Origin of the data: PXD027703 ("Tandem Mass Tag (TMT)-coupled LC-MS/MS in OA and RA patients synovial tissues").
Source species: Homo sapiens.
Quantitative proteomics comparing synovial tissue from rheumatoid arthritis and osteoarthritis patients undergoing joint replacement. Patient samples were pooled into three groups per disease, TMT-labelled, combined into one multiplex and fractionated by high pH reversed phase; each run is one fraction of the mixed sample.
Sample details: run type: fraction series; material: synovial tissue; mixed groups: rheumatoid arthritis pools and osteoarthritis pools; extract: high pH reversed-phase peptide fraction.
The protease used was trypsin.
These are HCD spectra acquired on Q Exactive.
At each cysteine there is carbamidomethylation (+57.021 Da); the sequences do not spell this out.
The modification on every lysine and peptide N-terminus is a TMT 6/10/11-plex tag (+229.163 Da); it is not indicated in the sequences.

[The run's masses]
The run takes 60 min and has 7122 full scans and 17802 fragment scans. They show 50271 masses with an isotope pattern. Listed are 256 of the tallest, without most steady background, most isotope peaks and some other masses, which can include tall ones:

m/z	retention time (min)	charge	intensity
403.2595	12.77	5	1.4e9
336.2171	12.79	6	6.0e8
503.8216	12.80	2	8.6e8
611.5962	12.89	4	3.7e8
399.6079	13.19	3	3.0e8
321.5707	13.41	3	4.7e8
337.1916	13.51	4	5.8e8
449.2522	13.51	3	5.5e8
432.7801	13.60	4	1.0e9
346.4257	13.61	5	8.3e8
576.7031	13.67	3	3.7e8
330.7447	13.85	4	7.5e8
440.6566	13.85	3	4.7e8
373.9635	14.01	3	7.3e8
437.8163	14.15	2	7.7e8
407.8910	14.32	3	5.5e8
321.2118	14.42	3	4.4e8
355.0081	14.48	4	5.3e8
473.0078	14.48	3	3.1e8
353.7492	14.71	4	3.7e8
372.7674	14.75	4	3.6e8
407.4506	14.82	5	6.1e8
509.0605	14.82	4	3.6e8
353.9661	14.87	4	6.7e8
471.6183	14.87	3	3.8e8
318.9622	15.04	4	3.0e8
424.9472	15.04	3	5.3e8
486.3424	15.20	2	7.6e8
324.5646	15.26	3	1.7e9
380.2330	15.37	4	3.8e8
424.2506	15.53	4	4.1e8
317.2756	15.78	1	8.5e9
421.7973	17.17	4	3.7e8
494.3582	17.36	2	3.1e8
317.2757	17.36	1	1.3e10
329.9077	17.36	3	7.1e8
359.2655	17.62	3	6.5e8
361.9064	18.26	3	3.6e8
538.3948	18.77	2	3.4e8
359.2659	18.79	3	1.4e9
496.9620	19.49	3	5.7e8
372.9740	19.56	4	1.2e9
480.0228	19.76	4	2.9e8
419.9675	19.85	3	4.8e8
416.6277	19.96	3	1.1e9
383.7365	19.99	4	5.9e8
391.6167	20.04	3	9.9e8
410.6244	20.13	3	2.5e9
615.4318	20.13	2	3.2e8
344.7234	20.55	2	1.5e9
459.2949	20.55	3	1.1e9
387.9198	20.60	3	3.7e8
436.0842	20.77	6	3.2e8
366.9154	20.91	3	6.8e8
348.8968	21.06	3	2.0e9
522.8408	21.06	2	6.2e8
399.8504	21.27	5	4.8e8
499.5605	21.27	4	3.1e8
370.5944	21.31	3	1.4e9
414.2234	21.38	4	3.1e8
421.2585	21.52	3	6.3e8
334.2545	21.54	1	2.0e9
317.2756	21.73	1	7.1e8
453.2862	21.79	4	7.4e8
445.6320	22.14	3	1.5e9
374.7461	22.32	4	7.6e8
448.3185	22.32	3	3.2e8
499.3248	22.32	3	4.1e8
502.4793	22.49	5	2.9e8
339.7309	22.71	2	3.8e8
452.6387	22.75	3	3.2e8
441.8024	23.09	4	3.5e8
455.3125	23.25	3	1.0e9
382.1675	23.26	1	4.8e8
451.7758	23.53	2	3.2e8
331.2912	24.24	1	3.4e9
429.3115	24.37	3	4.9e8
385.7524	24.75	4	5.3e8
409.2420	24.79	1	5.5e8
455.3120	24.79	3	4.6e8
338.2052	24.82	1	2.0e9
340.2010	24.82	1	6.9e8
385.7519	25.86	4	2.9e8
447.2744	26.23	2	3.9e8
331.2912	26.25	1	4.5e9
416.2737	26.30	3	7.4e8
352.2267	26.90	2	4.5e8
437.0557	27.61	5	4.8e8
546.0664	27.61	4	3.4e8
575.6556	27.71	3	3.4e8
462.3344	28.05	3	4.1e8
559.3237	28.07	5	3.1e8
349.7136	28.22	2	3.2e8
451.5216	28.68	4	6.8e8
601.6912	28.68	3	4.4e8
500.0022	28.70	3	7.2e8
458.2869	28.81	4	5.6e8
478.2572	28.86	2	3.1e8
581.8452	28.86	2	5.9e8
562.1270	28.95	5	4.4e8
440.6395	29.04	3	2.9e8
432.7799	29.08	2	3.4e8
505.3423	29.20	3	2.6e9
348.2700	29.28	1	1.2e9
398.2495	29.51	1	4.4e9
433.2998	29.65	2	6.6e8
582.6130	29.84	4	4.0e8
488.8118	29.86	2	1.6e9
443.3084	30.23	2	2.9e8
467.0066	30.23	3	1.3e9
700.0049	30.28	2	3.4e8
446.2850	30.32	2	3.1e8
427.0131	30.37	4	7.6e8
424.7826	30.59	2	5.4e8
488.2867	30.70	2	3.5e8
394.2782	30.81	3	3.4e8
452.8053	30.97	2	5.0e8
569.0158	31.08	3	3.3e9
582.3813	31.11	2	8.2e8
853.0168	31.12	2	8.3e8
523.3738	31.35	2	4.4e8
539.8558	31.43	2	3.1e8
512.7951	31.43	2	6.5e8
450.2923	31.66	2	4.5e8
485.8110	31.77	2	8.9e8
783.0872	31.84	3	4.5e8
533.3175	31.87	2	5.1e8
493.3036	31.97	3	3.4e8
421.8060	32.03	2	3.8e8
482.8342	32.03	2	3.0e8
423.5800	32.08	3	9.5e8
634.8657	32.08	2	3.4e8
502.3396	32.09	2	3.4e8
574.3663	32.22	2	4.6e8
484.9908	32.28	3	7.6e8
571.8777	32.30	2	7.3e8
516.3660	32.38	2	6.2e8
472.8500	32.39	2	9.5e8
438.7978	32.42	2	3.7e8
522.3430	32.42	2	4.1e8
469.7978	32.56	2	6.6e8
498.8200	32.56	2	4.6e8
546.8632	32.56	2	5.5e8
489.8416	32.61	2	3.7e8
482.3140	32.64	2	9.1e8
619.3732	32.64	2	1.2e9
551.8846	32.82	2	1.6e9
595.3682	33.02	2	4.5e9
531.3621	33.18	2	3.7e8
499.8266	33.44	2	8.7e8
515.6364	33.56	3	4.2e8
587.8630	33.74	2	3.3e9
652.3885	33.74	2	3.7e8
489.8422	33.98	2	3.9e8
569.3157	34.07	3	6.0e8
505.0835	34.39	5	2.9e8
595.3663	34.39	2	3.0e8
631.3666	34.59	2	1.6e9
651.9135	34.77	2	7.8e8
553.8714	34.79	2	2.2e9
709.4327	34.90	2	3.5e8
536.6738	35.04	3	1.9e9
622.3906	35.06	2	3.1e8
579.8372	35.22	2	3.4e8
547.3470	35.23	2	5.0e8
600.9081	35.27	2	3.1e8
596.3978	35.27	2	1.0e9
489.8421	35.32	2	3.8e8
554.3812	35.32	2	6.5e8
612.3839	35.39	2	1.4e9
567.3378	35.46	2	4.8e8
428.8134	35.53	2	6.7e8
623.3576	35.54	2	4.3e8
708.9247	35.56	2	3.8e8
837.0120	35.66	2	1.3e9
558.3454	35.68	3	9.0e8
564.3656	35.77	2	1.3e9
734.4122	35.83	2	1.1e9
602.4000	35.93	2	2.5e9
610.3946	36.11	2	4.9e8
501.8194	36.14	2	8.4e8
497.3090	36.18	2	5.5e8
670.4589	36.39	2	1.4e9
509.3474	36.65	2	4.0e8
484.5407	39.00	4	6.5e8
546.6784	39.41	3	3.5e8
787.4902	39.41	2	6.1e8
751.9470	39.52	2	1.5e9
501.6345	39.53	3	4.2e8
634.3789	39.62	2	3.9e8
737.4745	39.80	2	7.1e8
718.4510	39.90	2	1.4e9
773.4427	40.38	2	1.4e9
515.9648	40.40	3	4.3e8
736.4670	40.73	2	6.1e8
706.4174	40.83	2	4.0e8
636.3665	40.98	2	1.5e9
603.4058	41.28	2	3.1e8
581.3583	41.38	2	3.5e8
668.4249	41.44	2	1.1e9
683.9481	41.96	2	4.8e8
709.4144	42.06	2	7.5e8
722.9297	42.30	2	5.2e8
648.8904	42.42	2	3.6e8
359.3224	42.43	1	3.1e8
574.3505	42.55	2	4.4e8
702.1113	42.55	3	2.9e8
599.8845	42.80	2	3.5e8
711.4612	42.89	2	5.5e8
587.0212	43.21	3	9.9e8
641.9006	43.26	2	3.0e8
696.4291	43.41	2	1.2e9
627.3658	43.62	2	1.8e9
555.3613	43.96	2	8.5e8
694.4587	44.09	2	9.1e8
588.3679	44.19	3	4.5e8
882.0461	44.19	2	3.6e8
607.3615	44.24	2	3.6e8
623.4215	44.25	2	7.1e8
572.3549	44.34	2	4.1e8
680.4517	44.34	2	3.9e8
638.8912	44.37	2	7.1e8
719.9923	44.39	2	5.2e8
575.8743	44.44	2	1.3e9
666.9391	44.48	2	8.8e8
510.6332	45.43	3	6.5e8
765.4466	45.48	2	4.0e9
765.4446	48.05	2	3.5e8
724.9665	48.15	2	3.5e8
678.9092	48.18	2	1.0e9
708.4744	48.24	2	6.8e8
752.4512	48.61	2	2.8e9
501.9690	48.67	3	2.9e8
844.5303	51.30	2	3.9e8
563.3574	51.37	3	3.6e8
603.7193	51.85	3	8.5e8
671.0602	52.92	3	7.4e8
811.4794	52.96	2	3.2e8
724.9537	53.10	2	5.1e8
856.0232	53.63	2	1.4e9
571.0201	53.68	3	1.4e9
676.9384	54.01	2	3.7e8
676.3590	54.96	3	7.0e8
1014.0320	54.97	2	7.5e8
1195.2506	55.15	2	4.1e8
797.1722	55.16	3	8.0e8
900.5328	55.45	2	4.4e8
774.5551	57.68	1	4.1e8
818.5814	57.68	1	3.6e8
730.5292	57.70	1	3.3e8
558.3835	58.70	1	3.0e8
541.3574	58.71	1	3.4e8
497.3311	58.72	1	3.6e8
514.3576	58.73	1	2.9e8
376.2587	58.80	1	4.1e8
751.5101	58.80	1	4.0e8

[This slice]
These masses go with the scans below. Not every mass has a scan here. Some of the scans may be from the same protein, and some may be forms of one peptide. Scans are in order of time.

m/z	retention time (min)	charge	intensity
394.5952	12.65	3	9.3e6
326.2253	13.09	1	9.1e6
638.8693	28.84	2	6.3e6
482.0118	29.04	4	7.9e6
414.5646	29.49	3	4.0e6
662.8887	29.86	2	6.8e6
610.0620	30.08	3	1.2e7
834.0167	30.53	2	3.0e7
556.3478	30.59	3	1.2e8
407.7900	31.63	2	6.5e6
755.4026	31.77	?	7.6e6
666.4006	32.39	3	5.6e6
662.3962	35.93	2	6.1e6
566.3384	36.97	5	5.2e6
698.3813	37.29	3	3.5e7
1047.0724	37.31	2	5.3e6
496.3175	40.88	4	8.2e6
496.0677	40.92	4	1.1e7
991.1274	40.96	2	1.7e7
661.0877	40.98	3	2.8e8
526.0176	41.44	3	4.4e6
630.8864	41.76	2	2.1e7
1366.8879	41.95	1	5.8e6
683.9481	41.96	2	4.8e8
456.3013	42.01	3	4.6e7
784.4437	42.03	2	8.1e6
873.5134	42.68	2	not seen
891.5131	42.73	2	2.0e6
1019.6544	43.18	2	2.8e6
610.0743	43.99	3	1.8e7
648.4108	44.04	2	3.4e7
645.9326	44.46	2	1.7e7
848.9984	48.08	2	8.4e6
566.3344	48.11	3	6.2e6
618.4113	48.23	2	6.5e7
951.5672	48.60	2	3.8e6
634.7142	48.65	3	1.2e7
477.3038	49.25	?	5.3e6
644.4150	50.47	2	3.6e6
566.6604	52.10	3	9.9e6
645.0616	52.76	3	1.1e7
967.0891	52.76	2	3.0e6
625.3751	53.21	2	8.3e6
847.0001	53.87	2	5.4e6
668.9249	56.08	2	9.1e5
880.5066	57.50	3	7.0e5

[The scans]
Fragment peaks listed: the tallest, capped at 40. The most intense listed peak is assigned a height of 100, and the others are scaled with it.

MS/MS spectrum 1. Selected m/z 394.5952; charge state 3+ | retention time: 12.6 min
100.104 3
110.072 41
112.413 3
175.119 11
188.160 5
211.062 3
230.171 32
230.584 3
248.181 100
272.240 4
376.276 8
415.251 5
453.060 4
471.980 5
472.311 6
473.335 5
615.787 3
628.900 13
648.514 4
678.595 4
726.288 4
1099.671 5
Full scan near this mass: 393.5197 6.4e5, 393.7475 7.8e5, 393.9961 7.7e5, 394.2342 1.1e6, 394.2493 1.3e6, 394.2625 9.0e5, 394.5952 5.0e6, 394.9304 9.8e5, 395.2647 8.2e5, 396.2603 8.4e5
Possible sequences: unknown

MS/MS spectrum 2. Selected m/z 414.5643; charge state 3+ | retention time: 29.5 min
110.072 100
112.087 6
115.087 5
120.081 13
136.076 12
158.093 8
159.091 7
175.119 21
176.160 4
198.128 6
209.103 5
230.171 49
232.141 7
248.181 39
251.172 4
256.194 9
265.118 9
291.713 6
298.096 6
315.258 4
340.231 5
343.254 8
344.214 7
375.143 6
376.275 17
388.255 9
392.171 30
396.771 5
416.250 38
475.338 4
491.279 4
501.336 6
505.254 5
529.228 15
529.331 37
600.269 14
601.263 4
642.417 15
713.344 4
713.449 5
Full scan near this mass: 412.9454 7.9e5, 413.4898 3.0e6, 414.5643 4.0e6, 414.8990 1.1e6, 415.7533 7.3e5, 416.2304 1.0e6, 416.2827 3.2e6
Possible sequences:
1. WLLAHCGR | 99%
Source protein: DNA-dependent protein kinase catalytic subunit (PRKDC, P78527)
Matched peaks: imm. H 110.07 | imm. R-NH3 112.09 | y1-NH3 158.09 | imm. W 159.09 | y1 175.12 | int(AH) 209.10 | cleaved tag 230.17 | y2 232.14 | y4(2+) 265.12 | int(HC) 298.10 | y3-NH3 375.14 | a1 388.26 | y3 392.17 | b1 416.25 | a2 501.34 | y4 529.23 | b2 529.33 | y5 600.27 | b3 642.42 | y6 713.34 | b4 713.45

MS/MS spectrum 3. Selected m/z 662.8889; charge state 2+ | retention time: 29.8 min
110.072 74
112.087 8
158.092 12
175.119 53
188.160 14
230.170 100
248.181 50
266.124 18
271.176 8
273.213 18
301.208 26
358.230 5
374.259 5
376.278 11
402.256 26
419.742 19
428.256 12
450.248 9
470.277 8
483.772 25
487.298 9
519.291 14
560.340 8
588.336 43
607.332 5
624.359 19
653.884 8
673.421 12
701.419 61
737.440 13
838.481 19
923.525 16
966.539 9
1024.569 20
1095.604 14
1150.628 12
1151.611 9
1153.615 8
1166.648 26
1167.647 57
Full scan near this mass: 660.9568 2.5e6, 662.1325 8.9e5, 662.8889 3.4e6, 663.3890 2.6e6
Possible sequences:
1. ATWLHQALR | 99%
Source protein: C-terminal-binding protein 1 (CTBP1, Q13363)
Matched peaks: imm. H 110.07 | imm. R-NH3 112.09 | y1-NH3 158.09 | y1 175.12 | cleaved tag 230.17 | int(HQ) 266.12 | y2-NH3 271.18 | a1 273.21 | b1 301.21 | a2 374.26 | b2 402.26 | b5(2+) 419.74 | int(LHQA) 450.25 | y4-NH3 470.28 | b6(2+) 483.77 | y4 487.30 | b7(2+) 519.29 | a3 560.34 | b3 588.34 | y5-NH3 607.33 | y5 624.36 | parent-H2O(2+) 653.88 | a4 673.42 | b4 701.42 | y6 737.44 | b5 838.48 | y7 923.53 | b6 966.54 | y8 1024.57

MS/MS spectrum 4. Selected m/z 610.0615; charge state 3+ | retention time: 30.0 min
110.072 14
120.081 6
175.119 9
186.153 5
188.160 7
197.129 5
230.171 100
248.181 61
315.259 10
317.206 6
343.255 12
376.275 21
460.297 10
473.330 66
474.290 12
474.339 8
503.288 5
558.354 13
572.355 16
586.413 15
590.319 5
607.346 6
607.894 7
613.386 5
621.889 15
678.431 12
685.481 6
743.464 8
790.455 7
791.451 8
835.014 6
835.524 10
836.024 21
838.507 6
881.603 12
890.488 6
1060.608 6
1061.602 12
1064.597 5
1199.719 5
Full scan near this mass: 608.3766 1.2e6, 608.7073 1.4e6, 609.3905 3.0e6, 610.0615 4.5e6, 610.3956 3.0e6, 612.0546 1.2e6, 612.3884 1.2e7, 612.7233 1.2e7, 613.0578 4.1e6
Possible sequences:
1. ICSKPVVLPK | 99%
Source protein: DNA-dependent protein kinase catalytic subunit (PRKDC, P78527)
Matched peaks: cleaved tag 230.17 | a1 315.26 | b1 343.26 | y1 376.28 | y2 473.33 | b4(2+) 474.29 | b2 503.29 | b6(2+) 572.36 | y3 586.41 | b3 590.32 | b7(2+) 621.89 | b8(2+) 678.43 | y4 685.48 | y9(2+) 743.46 | y6 881.60

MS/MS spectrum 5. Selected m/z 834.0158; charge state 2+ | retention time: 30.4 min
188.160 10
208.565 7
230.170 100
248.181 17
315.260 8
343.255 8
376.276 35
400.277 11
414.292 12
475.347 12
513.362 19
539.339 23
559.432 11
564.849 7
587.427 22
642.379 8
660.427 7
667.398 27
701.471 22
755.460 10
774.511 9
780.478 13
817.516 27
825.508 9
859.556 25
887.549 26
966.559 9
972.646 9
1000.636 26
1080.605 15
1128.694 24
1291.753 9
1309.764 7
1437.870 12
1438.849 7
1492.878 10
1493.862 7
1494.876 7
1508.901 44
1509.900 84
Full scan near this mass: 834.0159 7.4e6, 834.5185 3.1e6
Possible sequences:
1. KNWIQYK | 99%
Source protein: Fibrinogen gamma chain (FGG, P02679)
Matched peaks: cleaved tag 230.17 | y1 376.28 | y2 539.34 | a1 559.43 | b5(2+) 564.85 | b1 587.43 | y3 667.40 | b2 701.47 | y4 780.48 | parent-NH3(2+) 825.51 | a3 859.56 | b3 887.55 | y5 966.56 | a4 972.65 | b4 1000.64 | y6 1080.61 | b5 1128.69 | b6 1291.75

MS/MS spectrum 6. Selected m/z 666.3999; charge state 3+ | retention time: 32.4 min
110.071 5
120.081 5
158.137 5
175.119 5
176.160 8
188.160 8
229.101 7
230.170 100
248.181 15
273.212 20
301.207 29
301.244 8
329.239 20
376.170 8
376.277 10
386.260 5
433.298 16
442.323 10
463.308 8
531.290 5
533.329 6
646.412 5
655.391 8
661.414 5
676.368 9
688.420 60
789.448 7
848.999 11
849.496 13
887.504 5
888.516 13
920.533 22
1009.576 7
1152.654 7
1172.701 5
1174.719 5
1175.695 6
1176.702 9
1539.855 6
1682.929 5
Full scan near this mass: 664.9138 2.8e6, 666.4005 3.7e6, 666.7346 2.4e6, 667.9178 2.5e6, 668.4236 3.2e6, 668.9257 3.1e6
Possible sequences:
1. APMFIYKPQSK | 99%
Source protein: Myotilin (MYOT, Q9UBF9)
Matched peaks: imm. F 120.08 | cleaved tag 230.17 | a1 273.21 | b1 301.21 | int(PMF) 376.17 | y1 376.28 | y2 463.31 | b7(2+) 655.39 | y7(2+) 661.41 | b4 676.37 | y4 688.42 | b5 789.45 | y10(2+) 849.00 | y10(2+) iso1 849.50 | int(PMFIYK) 1009.58

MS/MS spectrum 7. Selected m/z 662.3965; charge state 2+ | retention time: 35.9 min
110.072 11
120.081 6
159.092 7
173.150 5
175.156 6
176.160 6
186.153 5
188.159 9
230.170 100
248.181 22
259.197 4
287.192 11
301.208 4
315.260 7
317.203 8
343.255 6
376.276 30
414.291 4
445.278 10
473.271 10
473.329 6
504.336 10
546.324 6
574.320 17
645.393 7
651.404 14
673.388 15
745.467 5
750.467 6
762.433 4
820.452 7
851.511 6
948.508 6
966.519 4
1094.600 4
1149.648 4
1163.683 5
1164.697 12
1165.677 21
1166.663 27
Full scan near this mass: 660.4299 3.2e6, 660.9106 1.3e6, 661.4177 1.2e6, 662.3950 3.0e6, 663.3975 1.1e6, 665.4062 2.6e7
Possible sequences:
1. GWTVFQK | 99%
Source protein: Fibrinogen gamma chain (FGG, P02679)
Matched peaks: imm. F 120.08 | imm. W 159.09 | cleaved tag 230.17 | a1 259.20 | b1 287.19 | y1 376.28 | a2 445.28 | b2 473.27 | y2 504.34 | a3 546.32 | b3 574.32 | a4 645.39 | y3 651.40 | b4 673.39 | y4 750.47 | b5 820.45 | b6 948.51

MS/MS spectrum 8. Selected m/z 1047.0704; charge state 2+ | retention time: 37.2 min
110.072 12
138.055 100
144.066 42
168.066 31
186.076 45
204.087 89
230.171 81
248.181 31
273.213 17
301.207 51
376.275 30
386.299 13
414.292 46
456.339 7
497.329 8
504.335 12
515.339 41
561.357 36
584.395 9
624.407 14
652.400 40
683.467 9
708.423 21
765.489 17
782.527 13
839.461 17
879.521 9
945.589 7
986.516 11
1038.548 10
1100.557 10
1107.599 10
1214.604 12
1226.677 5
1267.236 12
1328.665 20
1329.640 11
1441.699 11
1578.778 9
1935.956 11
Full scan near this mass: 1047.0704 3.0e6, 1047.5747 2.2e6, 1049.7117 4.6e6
Possible sequences:
1. AITHLNNNFMFGQK | 99%
Source protein: Heterogeneous nuclear ribonucleoprotein L (HNRNPL, P14866)
Matched peaks: imm. H 110.07 | cleaved tag 230.17 | a1 273.21 | b1 301.21 | y1 376.28 | a2 386.30 | b2 414.29 | b3-H2O 497.33 | y2 504.34 | b3 515.34 | y3 561.36 | a4 624.41 | b4 652.40 | y4 708.42 | b5 765.49 | y5 839.46 | b6 879.52 | y6 986.52 | parent-NH3(2+) 1038.55 | y7 1100.56 | b8 1107.60 | y8 1214.60 | y9 1328.67 | y11 1578.78

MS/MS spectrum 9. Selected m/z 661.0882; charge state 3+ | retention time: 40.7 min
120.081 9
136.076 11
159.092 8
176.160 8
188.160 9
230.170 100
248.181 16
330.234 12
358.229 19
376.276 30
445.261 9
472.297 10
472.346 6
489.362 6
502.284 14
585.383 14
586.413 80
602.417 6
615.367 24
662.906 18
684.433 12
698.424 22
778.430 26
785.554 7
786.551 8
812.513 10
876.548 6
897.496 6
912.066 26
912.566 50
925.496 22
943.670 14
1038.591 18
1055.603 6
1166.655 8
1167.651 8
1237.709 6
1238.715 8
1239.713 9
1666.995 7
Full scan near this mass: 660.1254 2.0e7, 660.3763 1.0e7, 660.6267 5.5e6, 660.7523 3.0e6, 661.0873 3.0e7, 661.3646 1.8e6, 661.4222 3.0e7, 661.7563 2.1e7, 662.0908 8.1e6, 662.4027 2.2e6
Possible sequences:
1. QSGLYFIKPLK | 99%
Source protein: Fibrinogen gamma chain (FGG, P02679)
Matched peaks: imm. F 120.08 | imm. Y 136.08 | cleaved tag 230.17 | a1 330.23 | b1 358.23 | y1 376.28 | b2 445.26 | y2 489.36 | b3 502.28 | y3 586.41 | y6(2+) 602.42 | b4 615.37 | b8(2+) 698.42 | b5 778.43 | y10(2+) 812.51 | b6 925.50 | y4 943.67 | b7 1038.59

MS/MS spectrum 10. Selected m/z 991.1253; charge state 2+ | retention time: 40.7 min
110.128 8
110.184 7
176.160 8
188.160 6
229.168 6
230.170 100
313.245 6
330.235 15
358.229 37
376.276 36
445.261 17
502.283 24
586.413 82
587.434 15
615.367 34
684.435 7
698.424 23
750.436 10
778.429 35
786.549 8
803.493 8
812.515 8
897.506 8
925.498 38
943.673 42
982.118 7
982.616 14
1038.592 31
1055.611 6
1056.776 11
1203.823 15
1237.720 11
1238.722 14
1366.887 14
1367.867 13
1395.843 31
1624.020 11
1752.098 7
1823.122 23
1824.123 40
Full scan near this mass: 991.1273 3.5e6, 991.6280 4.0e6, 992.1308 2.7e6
The same neutral mass as scan 9, in a different charge state and at about the same time. Recurring here: that scan's b5, b6, b7, b8(2+), y1, y3, y4 and y10(2+).
Possible sequences:
1. QSGLYFIKPLK | 99%
Source protein: Fibrinogen gamma chain (FGG, P02679)
Matched peaks: cleaved tag 230.17 | a1 330.24 | b1 358.23 | y1 376.28 | b2 445.26 | b3 502.28 | y3 586.41 | b4 615.37 | b8(2+) 698.42 | a5 750.44 | b5 778.43 | b10(2+) 803.49 | y10(2+) 812.52 | a6 897.51 | b6 925.50 | y4 943.67 | parent-H2O(2+) 982.12 | parent-NH3(2+) 982.62 | b7 1038.59 | y6 1203.82 | y7 1366.89 | b8 1395.84 | y10 1624.02

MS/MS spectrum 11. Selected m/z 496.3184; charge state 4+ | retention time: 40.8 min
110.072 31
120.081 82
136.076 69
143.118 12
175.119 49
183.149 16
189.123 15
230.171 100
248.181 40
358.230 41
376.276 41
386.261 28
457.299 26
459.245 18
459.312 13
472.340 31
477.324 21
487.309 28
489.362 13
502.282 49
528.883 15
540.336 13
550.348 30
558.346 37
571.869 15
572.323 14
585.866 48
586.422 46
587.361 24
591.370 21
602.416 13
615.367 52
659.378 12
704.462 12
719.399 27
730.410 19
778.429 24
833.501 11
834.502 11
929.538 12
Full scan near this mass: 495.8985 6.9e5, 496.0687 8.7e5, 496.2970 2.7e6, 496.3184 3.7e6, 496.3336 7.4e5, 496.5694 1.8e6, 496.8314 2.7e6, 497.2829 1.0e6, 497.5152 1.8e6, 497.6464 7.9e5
Possible sequences:
1. QSGLYFIKPLK via the M+1 peak | 99%
Source protein: Fibrinogen gamma chain (FGG, P02679)
Matched peaks: imm. F 120.08 | imm. Y 136.08 | cleaved tag 230.17 | b1 358.23 | y1 376.28 | y4(2+) 472.34 | y2 489.36 | b3 502.28 | y5(2+) 528.88 | y6(2+) 602.42 | b4 615.37 | b5 778.43

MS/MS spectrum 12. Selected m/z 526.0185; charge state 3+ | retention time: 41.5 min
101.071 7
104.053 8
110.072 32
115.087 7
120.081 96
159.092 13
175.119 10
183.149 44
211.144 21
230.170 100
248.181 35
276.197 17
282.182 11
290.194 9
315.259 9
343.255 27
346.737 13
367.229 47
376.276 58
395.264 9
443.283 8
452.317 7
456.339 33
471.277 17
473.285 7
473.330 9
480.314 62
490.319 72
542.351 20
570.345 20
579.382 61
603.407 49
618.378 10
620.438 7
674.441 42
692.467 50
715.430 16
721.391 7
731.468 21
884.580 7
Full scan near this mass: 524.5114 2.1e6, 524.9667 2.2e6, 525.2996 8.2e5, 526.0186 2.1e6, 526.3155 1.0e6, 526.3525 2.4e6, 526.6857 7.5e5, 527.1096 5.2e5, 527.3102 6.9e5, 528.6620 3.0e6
Possible sequences:
1. HLVLPIALNK | 99%
Source protein: Integrator complex subunit 14 (INTS14, Q96SY0)
Matched peaks: imm. H 110.07 | int(LP-CO) 183.15 | int(LP) 211.14 | cleaved tag 230.17 | int(PIA) 282.18 | b3(2+) 290.19 | b4(2+) 346.74 | b1 367.23 | y1 376.28 | b5(2+) 395.26 | a2 452.32 | b2 480.31 | y2 490.32 | b3 579.38 | y3 603.41 | y4 674.44 | b4 692.47 | y6 884.58

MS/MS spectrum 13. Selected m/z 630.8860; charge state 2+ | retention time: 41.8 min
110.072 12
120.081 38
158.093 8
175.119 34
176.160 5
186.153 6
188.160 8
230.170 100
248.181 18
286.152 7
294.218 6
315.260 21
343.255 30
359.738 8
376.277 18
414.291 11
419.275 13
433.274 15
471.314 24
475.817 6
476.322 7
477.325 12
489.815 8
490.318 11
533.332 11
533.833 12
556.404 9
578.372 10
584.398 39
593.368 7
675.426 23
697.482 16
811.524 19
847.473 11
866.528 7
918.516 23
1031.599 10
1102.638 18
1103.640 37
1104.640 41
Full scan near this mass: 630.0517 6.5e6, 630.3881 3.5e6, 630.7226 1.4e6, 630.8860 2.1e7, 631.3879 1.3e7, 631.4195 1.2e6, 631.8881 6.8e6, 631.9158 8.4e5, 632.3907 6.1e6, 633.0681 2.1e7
Possible sequences:
1. LAGIINFQR | 99%
Source protein: 26S proteasome non-ATPase regulatory subunit 12 (PSMD12, O00232)
Matched peaks: imm. F 120.08 | y1-NH3 158.09 | y1 175.12 | cleaved tag 230.17 | y2-NH3 286.15 | a1 315.26 | b1 343.26 | b2 414.29 | b3 471.31 | a4 556.40 | b4 584.40 | b5 697.48 | b6 811.52 | y7 847.47 | y8 918.52

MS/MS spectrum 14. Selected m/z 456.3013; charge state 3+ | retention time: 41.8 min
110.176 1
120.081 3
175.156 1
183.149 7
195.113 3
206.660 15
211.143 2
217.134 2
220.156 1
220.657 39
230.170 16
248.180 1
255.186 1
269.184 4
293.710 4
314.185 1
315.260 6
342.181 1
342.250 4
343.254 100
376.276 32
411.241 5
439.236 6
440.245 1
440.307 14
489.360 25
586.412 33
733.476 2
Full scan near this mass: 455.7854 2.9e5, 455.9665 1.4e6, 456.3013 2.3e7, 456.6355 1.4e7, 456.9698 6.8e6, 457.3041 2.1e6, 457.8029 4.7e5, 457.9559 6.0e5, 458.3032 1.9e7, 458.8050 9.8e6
Possible sequences:
1. LPPPFPLK | 99%
Source protein: Tryptase beta-2 (TPSB2, P20231) (or a close relative)
Matched peaks: imm. F 120.08 | int(PL-CO) 183.15 | int(PP) 195.11 | int(PL) 211.14 | cleaved tag 230.17 | y3(2+) 293.71 | a1 315.26 | int(PPF) 342.18 | b1 343.25 | y1 376.28 | int(PPPF) 439.24 | b2 440.31 | y2 489.36 | y3 586.41 | y4 733.48

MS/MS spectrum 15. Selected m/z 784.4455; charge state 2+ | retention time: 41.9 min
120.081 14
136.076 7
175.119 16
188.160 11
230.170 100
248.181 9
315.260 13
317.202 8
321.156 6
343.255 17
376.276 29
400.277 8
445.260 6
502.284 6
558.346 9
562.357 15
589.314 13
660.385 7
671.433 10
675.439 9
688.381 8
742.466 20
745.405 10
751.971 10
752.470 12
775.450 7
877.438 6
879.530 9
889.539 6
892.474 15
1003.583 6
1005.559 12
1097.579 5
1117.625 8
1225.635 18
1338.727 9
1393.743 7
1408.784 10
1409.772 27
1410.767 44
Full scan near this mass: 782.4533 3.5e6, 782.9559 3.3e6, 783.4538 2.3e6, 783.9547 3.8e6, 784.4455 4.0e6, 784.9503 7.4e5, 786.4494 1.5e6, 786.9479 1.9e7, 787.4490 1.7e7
Possible sequences:
1. LGASLAFNNIYR | 99%
Source protein: DNA-dependent protein kinase catalytic subunit (PRKDC, P78527)
Matched peaks: imm. F 120.08 | imm. Y 136.08 | y1 175.12 | cleaved tag 230.17 | a1 315.26 | y2-NH3 321.16 | b1 343.26 | b2 400.28 | b4 558.35 | b5 671.43 | b6 742.47 | parent-H2O(2+) 775.45 | b7 889.54 | b8 1003.58 | y9 1097.58 | b9 1117.63 | y11 1225.64

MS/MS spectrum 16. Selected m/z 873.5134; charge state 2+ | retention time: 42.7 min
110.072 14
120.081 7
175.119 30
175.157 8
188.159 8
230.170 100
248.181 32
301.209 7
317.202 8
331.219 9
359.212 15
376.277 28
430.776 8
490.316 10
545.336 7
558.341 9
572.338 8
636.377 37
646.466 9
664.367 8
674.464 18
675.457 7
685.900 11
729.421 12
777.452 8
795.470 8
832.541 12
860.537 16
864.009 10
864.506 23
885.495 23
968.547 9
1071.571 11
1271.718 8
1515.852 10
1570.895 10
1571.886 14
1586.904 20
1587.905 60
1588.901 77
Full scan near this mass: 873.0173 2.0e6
Possible sequences:
1. SKWPWQVSLR via the M+1 peak | 90%
Source protein: Tryptase beta-2 (TPSB2, P20231) (or a close relative)
Matched peaks: y1 175.12 | cleaved tag 230.17 | b1 317.20 | b5(2+) 572.34 | b6(2+) 636.38 | a2 646.47 | b2 674.46 | b7(2+) 685.90 | b8(2+) 729.42 | b9-NH3(2+) 777.45 | a3 832.54 | b3 860.54 | parent-H2O(2+) 864.01 | parent-NH3(2+) 864.51 | y7 885.50 | y8 1071.57 | b6 1271.72 | b9 1570.90 | b9 iso1 1571.89

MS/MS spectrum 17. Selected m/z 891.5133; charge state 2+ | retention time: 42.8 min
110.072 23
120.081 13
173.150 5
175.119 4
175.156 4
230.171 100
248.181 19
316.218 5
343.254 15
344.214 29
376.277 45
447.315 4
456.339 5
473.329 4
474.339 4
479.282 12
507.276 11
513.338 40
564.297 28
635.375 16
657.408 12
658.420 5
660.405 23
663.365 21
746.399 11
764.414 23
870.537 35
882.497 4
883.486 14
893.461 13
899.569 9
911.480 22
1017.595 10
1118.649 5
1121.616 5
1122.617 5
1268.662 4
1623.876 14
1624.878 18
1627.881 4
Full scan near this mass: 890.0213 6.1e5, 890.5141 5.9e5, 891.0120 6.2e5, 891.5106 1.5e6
Possible sequences:
1. NYGVTFPIFHK via the M+1 peak | 99%
Source protein: Probable glutathione peroxidase 8 (GPX8, Q8TED1)
Matched peaks: imm. H 110.07 | imm. F 120.08 | cleaved tag 230.17 | a1 316.22 | b1 344.21 | y1 376.28 | a2 479.28 | b2 507.28 | y2 513.34 | b3 564.30 | a4 635.38 | y3 660.41 | b4 663.37 | b5-H2O 746.40 | b5 764.41 | y5 870.54 | parent-NH3(2+) 882.50 | a6 883.49 | b6-H2O 893.46 | b6 911.48 | y6 1017.60 | y7 1118.65 | b8 1121.62 | b8 iso1 1122.62

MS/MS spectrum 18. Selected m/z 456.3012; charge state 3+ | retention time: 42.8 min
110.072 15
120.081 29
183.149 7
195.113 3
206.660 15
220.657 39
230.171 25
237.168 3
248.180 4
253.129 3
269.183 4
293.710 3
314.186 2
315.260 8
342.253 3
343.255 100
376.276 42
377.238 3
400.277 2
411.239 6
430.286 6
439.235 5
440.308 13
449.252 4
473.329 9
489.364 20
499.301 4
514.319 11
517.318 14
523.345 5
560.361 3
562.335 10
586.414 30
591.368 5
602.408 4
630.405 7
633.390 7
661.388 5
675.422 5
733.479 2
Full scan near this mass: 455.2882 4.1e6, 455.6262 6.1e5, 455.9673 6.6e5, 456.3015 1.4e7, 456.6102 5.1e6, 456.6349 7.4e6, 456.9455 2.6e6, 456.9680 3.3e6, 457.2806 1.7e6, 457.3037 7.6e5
The same precursor as scan 14. Shared peaks include that scan's b1, b2, y1, y2, y3, y3(2+) and y4.
Possible sequences:
1. LPPPFPLK | 99%
Source protein: Tryptase beta-2 (TPSB2, P20231) (or a close relative)
Matched peaks: imm. F 120.08 | int(PP) 195.11 | cleaved tag 230.17 | y3(2+) 293.71 | a1 315.26 | b1 343.26 | y1 376.28 | int(PPPF) 439.24 | b2 440.31 | y2 489.36 | y3 586.41 | y4 733.48

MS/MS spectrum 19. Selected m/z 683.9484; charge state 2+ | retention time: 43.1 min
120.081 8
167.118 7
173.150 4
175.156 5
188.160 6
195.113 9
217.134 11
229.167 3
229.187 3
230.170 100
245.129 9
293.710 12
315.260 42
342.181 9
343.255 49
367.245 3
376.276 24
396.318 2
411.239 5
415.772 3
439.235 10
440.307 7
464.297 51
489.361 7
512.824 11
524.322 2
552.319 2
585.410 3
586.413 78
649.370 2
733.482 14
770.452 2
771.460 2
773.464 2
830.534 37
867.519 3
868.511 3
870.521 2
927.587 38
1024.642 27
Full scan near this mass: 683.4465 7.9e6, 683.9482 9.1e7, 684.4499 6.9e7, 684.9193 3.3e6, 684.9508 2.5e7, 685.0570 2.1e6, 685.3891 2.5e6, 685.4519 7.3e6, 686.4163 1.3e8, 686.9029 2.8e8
Same neutral mass as scan 14, in a different charge state. The peaks in common include scan 14's b1, b2, y1, y2, y3 and y4.
Possible sequences:
1. LPPPFPLK | 99%
Source protein: Tryptase beta-2 (TPSB2, P20231) (or a close relative)
Matched peaks: imm. F 120.08 | int(PP-CO) 167.12 | int(PP) 195.11 | int(PF-CO) 217.13 | cleaved tag 230.17 | int(PF) 245.13 | a1 315.26 | int(PPF) 342.18 | b1 343.26 | y4(2+) 367.25 | y1 376.28 | y5(2+) 415.77 | int(PPPF) 439.24 | b2 440.31 | y6(2+) 464.30 | y2 489.36 | y7(2+) 512.82 | int(PPFPL) 552.32 | y3 586.41 | int(PPPFPL) 649.37 | y4 733.48 | y5 830.53 | y6 927.59 | y7 1024.64

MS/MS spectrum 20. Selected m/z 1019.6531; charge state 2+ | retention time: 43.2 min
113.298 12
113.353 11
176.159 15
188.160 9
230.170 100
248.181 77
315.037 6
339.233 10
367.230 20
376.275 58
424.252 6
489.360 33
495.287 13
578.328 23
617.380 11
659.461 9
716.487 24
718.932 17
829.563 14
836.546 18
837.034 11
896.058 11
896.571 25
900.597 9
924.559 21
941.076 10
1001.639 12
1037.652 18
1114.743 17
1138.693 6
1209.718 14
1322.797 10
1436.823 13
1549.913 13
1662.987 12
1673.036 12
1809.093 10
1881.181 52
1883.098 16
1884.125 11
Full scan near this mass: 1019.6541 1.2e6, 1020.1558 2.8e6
Possible sequences:
1. HGKLQ[Deamidated]DAINILK | 90%
Source protein: Leucine-rich PPR motif-containing protein, mitochondrial (LRPPRC, P42704)
Matched peaks: cleaved tag 230.17 | a1 339.23 | b1 367.23 | y1 376.28 | b2 424.25 | y2 489.36 | y4 716.49 | y5 829.56 | y6 900.60 | b7 1209.72 | b8 1322.80 | b9 1436.82 | b10 1549.91 | b11 1662.99

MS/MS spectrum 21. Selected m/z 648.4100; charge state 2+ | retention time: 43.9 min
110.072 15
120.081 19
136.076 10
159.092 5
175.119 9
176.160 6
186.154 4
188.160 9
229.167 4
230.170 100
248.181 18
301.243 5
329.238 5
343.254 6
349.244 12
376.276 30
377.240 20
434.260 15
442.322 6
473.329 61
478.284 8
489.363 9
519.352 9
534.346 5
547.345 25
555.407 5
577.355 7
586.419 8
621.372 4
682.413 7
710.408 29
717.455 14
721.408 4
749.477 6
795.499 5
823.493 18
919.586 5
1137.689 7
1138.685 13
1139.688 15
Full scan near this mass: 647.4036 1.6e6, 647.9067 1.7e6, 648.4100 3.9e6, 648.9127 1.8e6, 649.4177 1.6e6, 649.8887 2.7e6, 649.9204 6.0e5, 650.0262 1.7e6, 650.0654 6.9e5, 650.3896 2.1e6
Possible sequences:
1. FGLYLPK | 99%
Source protein: Electrogenic aspartate/glutamate antiporter SLC25A12, mitochondrial (SLC25A12, O75746)
Matched peaks: imm. F 120.08 | imm. Y 136.08 | cleaved tag 230.17 | a1 349.24 | y1 376.28 | b1 377.24 | b2 434.26 | y2 473.33 | a3 519.35 | b3 547.35 | y3 586.42 | a4 682.41 | b4 710.41 | y4 749.48 | a5 795.50 | b5 823.49 | y6 919.59

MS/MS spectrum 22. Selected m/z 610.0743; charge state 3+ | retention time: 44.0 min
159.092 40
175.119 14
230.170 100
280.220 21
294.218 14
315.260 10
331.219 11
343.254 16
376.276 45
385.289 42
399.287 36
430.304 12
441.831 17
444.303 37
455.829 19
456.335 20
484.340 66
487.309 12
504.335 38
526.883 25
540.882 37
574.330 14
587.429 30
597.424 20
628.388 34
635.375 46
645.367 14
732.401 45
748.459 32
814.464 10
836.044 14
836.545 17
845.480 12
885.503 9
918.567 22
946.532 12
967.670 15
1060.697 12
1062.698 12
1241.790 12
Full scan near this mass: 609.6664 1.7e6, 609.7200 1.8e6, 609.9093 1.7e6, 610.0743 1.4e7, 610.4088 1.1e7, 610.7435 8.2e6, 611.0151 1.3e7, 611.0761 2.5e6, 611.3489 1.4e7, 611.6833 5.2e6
Possible sequences:
1. KPIIGILMQK | 99%
Source protein: Gamma-glutamyl hydrolase (GGH, Q92820)
Matched peaks: cleaved tag 230.17 | b1(2+) 294.22 | y1 376.28 | b3(2+) 399.29 | b4(2+) 455.83 | b4(2+) iso1 456.34 | b5(2+) 484.34 | y2-NH3 487.31 | y2 504.34 | b6(2+) 540.88 | b1 587.43 | b7(2+) 597.42 | y3 635.38 | y4 748.46 | y6 918.57 | b5 967.67 | y9 1241.79

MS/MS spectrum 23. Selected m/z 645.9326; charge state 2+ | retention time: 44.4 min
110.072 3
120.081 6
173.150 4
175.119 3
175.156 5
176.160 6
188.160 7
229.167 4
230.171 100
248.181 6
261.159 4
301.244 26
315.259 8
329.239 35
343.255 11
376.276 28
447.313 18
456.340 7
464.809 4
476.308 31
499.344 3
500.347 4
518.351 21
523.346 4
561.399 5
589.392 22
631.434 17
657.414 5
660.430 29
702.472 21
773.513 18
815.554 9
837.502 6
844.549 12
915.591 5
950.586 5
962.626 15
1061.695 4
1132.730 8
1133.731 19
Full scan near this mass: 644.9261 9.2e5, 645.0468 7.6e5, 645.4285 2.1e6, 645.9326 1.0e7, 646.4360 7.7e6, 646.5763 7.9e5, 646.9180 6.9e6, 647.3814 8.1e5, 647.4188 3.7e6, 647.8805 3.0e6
Possible sequences:
1. VFLALAAK | 99%
Source protein: DNA-dependent protein kinase catalytic subunit (PRKDC, P78527)
Matched peaks: imm. F 120.08 | cleaved tag 230.17 | int(FL) 261.16 | a1 301.24 | b1 329.24 | y1 376.28 | y2 447.31 | b2 476.31 | y3 518.35 | a3 561.40 | b3 589.39 | y4 631.43 | b4 660.43 | y5 702.47 | b5 773.51 | y6 815.55 | b6 844.55 | b7 915.59 | y7 962.63

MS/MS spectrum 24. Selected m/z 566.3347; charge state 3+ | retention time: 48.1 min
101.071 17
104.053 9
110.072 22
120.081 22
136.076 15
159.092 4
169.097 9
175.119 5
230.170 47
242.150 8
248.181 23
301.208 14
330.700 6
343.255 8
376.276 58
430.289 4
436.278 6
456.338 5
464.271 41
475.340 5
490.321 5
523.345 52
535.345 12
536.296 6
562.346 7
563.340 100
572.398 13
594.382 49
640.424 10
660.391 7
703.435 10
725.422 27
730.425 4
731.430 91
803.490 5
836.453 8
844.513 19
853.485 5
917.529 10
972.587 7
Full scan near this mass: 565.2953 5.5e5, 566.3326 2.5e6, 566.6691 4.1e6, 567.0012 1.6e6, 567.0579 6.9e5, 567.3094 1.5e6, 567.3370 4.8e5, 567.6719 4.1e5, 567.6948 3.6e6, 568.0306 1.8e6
Possible sequences:
1. AYVPALQMAFK | 99%
Source protein: DNA-dependent protein kinase catalytic subunit (PRKDC, P78527)
Matched peaks: imm. Q 101.07 | imm. M 104.05 | imm. F 120.08 | imm. Y 136.08 | int(PA) 169.10 | cleaved tag 230.17 | int(LQ) 242.15 | b1 301.21 | y1 376.28 | a2 436.28 | b2 464.27 | y2 523.35 | a3 535.35 | b3 563.34 | y3 594.38 | b4 660.39 | a5 703.44 | y4 725.42 | b5 731.43 | y5-NH3 836.45 | b6 844.51 | y5 853.49

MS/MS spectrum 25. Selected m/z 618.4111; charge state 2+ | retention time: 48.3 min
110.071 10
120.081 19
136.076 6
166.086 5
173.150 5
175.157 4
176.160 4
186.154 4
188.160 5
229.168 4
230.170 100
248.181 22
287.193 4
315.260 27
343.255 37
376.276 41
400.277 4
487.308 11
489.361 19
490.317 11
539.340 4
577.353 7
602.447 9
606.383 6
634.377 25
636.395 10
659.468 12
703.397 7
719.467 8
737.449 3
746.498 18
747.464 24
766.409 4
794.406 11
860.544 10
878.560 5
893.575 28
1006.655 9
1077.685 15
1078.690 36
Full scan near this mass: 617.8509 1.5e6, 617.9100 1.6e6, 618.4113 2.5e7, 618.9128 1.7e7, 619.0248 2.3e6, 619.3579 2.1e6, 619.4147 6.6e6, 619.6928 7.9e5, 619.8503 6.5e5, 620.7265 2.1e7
Possible sequences:
1. LFSGILK | 70%
2. IFSGLLK | 30%
The sequence fits with Ile and with Leu.
Source protein: DNA-dependent protein kinase catalytic subunit (PRKDC, P78527) (or a close relative)
Matched peaks (first sequence): imm. F 120.08 | cleaved tag 230.17 | a1 315.26 | b1 343.26 | y1 376.28 | y2 489.36 | b2 490.32 | b3 577.35 | y3 602.45 | a4 606.38 | b4 634.38 | y4 659.47 | a5 719.47 | y5 746.50 | b5 747.46 | b6 860.54 | y6 893.58

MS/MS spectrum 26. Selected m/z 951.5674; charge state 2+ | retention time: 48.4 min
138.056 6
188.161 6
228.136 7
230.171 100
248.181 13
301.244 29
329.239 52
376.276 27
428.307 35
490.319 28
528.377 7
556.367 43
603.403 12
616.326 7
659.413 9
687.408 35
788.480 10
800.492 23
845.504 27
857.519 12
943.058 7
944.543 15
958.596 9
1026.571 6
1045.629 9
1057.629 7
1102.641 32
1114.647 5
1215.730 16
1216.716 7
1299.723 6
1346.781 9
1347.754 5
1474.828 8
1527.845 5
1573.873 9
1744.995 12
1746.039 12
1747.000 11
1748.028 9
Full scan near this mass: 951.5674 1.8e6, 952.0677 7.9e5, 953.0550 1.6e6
Possible sequences:
1. VVQMLGSLGGQINK | 99%
Source protein: DNA-dependent protein kinase catalytic subunit (PRKDC, P78527)
Matched peaks: int(VQ) 228.14 | cleaved tag 230.17 | a1 301.24 | b1 329.24 | y1 376.28 | b2 428.31 | y2 490.32 | a3 528.38 | b3 556.37 | y3 603.40 | a4 659.41 | b4 687.41 | y5 788.48 | b5 800.49 | y6 845.50 | b6 857.52 | parent-NH3(2+) 943.06 | b7 944.54 | y7 958.60 | y8 1045.63 | b8 1057.63 | y9 1102.64 | b9 1114.65 | y10 1215.73 | b11 1299.72 | y11 1346.78 | y12 1474.83

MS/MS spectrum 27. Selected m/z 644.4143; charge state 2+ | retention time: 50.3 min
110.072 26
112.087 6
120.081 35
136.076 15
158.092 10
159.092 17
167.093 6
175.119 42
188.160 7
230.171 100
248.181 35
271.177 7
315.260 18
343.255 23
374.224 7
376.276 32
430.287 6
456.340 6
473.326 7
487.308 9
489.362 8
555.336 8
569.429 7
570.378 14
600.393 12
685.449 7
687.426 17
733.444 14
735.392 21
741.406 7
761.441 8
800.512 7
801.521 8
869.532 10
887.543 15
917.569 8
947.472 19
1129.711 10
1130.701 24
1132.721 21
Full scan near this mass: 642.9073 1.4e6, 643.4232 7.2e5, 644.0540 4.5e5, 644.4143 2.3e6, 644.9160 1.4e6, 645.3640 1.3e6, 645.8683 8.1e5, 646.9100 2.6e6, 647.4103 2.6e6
Possible sequences:
1. GSILSLSLLR | 99%
Source protein: Alpha-mannosidase 2C1 (MAN2C1, Q9NTJ4)
Matched peaks: imm. R-NH3 112.09 | y1-NH3 158.09 | y1 175.12 | cleaved tag 230.17 | y2-NH3 271.18 | b2 374.22 | b3 487.31 | b4 600.39 | b5 687.43 | b6 800.51 | y7 801.52 | b7-H2O 869.53 | b7 887.54

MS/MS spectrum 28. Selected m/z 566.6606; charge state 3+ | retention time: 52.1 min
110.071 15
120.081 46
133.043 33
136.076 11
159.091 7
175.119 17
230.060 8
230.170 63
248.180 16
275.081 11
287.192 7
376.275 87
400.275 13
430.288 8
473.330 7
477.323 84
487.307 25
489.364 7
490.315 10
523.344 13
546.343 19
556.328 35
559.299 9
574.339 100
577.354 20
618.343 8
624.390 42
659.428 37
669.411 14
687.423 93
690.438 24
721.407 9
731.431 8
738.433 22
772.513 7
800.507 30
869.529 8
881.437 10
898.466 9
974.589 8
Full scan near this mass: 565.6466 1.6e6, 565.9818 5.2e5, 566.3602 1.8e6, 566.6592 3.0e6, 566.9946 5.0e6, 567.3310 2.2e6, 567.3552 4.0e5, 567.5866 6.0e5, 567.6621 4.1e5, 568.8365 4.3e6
Possible sequences:
1. GLSSLLCNFTK | 99%
Source protein: DNA-dependent protein kinase catalytic subunit (PRKDC, P78527)
Matched peaks: imm. F 120.08 | imm. C(cam) 133.04 | cleaved tag 230.17 | int(CN) 275.08 | b1 287.19 | y1 376.28 | b2 400.28 | y2 477.32 | b3 487.31 | a4 546.34 | b4-H2O 556.33 | b4 574.34 | y3 624.39 | a5 659.43 | b5-H2O 669.41 | b5 687.42 | y4-NH3 721.41 | y4 738.43 | a6 772.51 | b6 800.51 | y5-NH3 881.44 | y5 898.47

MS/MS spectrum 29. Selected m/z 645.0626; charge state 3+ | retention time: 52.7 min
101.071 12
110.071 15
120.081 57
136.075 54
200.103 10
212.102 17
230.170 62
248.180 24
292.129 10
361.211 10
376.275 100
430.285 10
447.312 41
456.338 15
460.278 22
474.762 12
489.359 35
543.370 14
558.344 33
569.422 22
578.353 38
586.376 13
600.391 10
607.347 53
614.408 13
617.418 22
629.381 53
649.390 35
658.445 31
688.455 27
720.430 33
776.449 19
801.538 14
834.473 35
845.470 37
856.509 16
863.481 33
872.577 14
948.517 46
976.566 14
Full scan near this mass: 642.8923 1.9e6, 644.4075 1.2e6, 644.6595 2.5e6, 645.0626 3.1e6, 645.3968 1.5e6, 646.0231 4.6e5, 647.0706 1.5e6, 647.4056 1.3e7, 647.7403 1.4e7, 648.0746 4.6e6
Possible sequences:
1. MVFINNIALAQIK | 99%
Source protein: Leucine-rich PPR motif-containing protein, mitochondrial (LRPPRC, P42704)
Matched peaks: imm. Q 101.07 | imm. F 120.08 | int(AQ) 200.10 | cleaved tag 230.17 | b1 361.21 | y1 376.28 | b2 460.28 | y2 489.36 | y3-NH3 600.39 | b3 607.35 | y3 617.42 | y4 688.46 | b4 720.43 | y5 801.54 | b5 834.47 | y6 872.58 | b6 948.52

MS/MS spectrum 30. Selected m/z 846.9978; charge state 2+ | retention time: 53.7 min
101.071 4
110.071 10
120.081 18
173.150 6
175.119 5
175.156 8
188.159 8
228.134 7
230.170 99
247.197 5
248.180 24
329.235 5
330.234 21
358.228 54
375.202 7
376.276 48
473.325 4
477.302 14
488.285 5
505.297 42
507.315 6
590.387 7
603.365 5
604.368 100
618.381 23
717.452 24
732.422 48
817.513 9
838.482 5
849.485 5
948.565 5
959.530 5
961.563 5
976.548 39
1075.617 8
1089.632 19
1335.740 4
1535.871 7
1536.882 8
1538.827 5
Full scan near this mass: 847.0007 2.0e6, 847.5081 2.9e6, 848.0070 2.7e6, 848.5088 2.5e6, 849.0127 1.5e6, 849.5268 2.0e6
Possible sequences:
1. QFINLMLPMK | 99%
Source protein: DNA-dependent protein kinase catalytic subunit (PRKDC, P78527)
Matched peaks: imm. Q 101.07 | imm. F 120.08 | int(IN) 228.13 | cleaved tag 230.17 | a1 330.23 | b1 358.23 | int(FIN) 375.20 | y1 376.28 | a2 477.30 | int(FINL) 488.29 | b2 505.30 | y2 507.32 | a3 590.39 | y3 604.37 | b3 618.38 | y4 717.45 | b4 732.42 | parent-NH3(2+) 838.48 | b6-NH3 959.53 | b6 976.55 | y7 1075.62 | b7 1089.63

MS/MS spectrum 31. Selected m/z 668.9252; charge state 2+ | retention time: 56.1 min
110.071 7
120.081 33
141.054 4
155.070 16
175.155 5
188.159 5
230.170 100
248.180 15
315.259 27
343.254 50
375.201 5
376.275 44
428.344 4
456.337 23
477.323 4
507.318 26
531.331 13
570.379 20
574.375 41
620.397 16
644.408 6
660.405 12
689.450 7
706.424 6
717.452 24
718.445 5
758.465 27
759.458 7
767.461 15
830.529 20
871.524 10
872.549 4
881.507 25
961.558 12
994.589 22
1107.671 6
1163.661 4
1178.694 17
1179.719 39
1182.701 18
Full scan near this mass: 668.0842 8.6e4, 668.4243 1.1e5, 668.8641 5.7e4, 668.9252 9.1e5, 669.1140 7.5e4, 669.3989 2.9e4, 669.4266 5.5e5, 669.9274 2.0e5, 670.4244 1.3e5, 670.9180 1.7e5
Possible sequences:
1. LLNFLMK | 99%
Source protein: DNA-dependent protein kinase catalytic subunit (PRKDC, P78527)
Matched peaks: imm. F 120.08 | cleaved tag 230.17 | a1 315.26 | b1 343.25 | int(LNF) 375.20 | y1 376.28 | a2 428.34 | b2 456.34 | y2 507.32 | b3 570.38 | y3 620.40 | parent-NH3(2+) 660.41 | a4 689.45 | b4 717.45 | y4 767.46 | b5 830.53 | y5 881.51 | b6 961.56 | y6 994.59

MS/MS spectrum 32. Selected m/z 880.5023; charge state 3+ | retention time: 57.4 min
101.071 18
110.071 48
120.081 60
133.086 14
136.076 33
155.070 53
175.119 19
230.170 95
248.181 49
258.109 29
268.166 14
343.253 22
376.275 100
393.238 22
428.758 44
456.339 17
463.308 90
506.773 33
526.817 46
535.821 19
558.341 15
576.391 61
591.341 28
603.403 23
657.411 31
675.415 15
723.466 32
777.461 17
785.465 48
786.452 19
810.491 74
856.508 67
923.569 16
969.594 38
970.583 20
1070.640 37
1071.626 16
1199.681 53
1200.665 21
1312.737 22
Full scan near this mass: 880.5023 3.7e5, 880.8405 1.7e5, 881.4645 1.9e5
Possible sequences:
1. LQSVQALTEIQEFISFISK | 90%
Source protein: DNA-dependent protein kinase catalytic subunit (PRKDC, P78527)
Matched peaks: imm. Q 101.07 | imm. F 120.08 | cleaved tag 230.17 | int(QE) 258.11 | b1 343.25 | y1 376.28 | y2 463.31 | y7-H2O(2+) 526.82 | y7(2+) 535.82 | b3 558.34 | y3 576.39 | y8-H2O(2+) 591.34 | b4 657.41 | y4 723.47 | b5 785.47 | y5 810.49 | b6 856.51 | y6 923.57 | b7 969.59 | b8 1070.64 | b9 1199.68

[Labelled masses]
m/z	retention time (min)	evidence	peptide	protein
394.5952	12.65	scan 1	no label	-
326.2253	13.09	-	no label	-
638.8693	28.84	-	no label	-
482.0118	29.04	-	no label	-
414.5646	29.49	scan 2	WLLAHCGR	PRKDC
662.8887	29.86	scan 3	ATWLHQALR	CTBP1
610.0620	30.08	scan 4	ICSKPVVLPK	PRKDC
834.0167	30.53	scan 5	KNWIQYK	FGG
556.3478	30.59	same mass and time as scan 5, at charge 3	KNWIQYK	FGG
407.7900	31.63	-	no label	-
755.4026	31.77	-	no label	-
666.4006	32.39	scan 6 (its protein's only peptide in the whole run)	APMFIYKPQSK	MYOT (rests on one peptide)
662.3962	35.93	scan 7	GWTVFQK	FGG
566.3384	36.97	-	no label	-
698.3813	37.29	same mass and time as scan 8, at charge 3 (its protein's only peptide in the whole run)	AITHLNNNFMFGQK	HNRNPL (rests on one peptide)
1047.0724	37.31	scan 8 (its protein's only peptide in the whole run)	AITHLNNNFMFGQK	HNRNPL (rests on one peptide)
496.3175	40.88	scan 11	QSGLYFIKPLK via the M+1 peak	FGG
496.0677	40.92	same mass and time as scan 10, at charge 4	QSGLYFIKPLK	FGG
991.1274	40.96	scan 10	QSGLYFIKPLK	FGG
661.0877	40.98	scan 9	QSGLYFIKPLK	FGG
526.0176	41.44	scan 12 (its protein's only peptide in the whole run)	HLVLPIALNK	INTS14 (rests on one peptide)
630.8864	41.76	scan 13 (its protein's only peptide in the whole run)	LAGIINFQR	PSMD12 (rests on one peptide)
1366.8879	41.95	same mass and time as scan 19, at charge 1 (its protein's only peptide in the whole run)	LPPPFPLK	TPSB2 (or a close relative) (rests on one peptide)
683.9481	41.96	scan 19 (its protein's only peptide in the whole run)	LPPPFPLK	TPSB2 (or a close relative) (rests on one peptide)
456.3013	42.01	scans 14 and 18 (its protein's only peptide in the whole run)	LPPPFPLK	TPSB2 (or a close relative) (rests on one peptide)
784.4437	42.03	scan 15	LGASLAFNNIYR	PRKDC
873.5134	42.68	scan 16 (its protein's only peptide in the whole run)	SKWPWQVSLR via the M+1 peak	TPSB2 (or a close relative) (rests on one peptide)
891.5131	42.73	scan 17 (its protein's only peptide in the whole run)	NYGVTFPIFHK via the M+1 peak	GPX8 (rests on one peptide)
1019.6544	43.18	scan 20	HGKLQ[Deamidated]DAINILK	LRPPRC
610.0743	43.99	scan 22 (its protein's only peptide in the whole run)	KPIIGILMQK	GGH (rests on one peptide)
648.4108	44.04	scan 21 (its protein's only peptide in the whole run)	FGLYLPK	SLC25A12 (rests on one peptide)
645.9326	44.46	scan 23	VFLALAAK	PRKDC
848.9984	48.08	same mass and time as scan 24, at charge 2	AYVPALQMAFK	PRKDC
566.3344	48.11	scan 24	AYVPALQMAFK	PRKDC
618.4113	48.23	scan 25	LFSGILK (I or L uncertain)	PRKDC (or a close relative)
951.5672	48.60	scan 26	VVQMLGSLGGQINK	PRKDC
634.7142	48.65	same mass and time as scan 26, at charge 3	VVQMLGSLGGQINK	PRKDC
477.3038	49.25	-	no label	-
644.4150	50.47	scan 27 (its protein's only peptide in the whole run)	GSILSLSLLR	MAN2C1 (rests on one peptide)
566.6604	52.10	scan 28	GLSSLLCNFTK	PRKDC
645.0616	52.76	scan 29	MVFINNIALAQIK	LRPPRC
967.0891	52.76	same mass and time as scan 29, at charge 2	MVFINNIALAQIK	LRPPRC
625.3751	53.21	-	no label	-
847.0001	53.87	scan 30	QFINLMLPMK	PRKDC
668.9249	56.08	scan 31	LLNFLMK	PRKDC
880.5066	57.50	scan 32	LQSVQALTEIQEFISFISK	PRKDC

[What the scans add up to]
- Scans 2, 4, 15, 23, 24, 25, 26, 28, 30, 31 and 32: 11 peptides of DNA-dependent protein kinase catalytic subunit (PRKDC, P78527). These scans cover residues 226-236, 464-471, 490-499, 747-757, 855-868, 1076-1087, 1171-1178, 2215-2221, 2812-2818, 3129-3147 and 3966-3975 of its 4128 residues. 1 of the peptides could also come from a close relative.
- Scans 5, 7, 9, 10 and 11: 3 peptides of Fibrinogen gamma chain (FGG, P02679). These scans cover residues 189-199, 216-222 and 232-238 of its 453 residues.
- Scans 14, 16, 18 and 19: 2 peptides of Tryptase beta-2 (TPSB2, P20231). These scans cover residues 40-49 and 169-176 of its 275 residues. Each could also come from a close relative.
- Scans 20 and 29: 2 peptides of Leucine-rich PPR motif-containing protein, mitochondrial (LRPPRC, P42704). These scans cover residues 761-772 and 1177-1189 of its 1394 residues.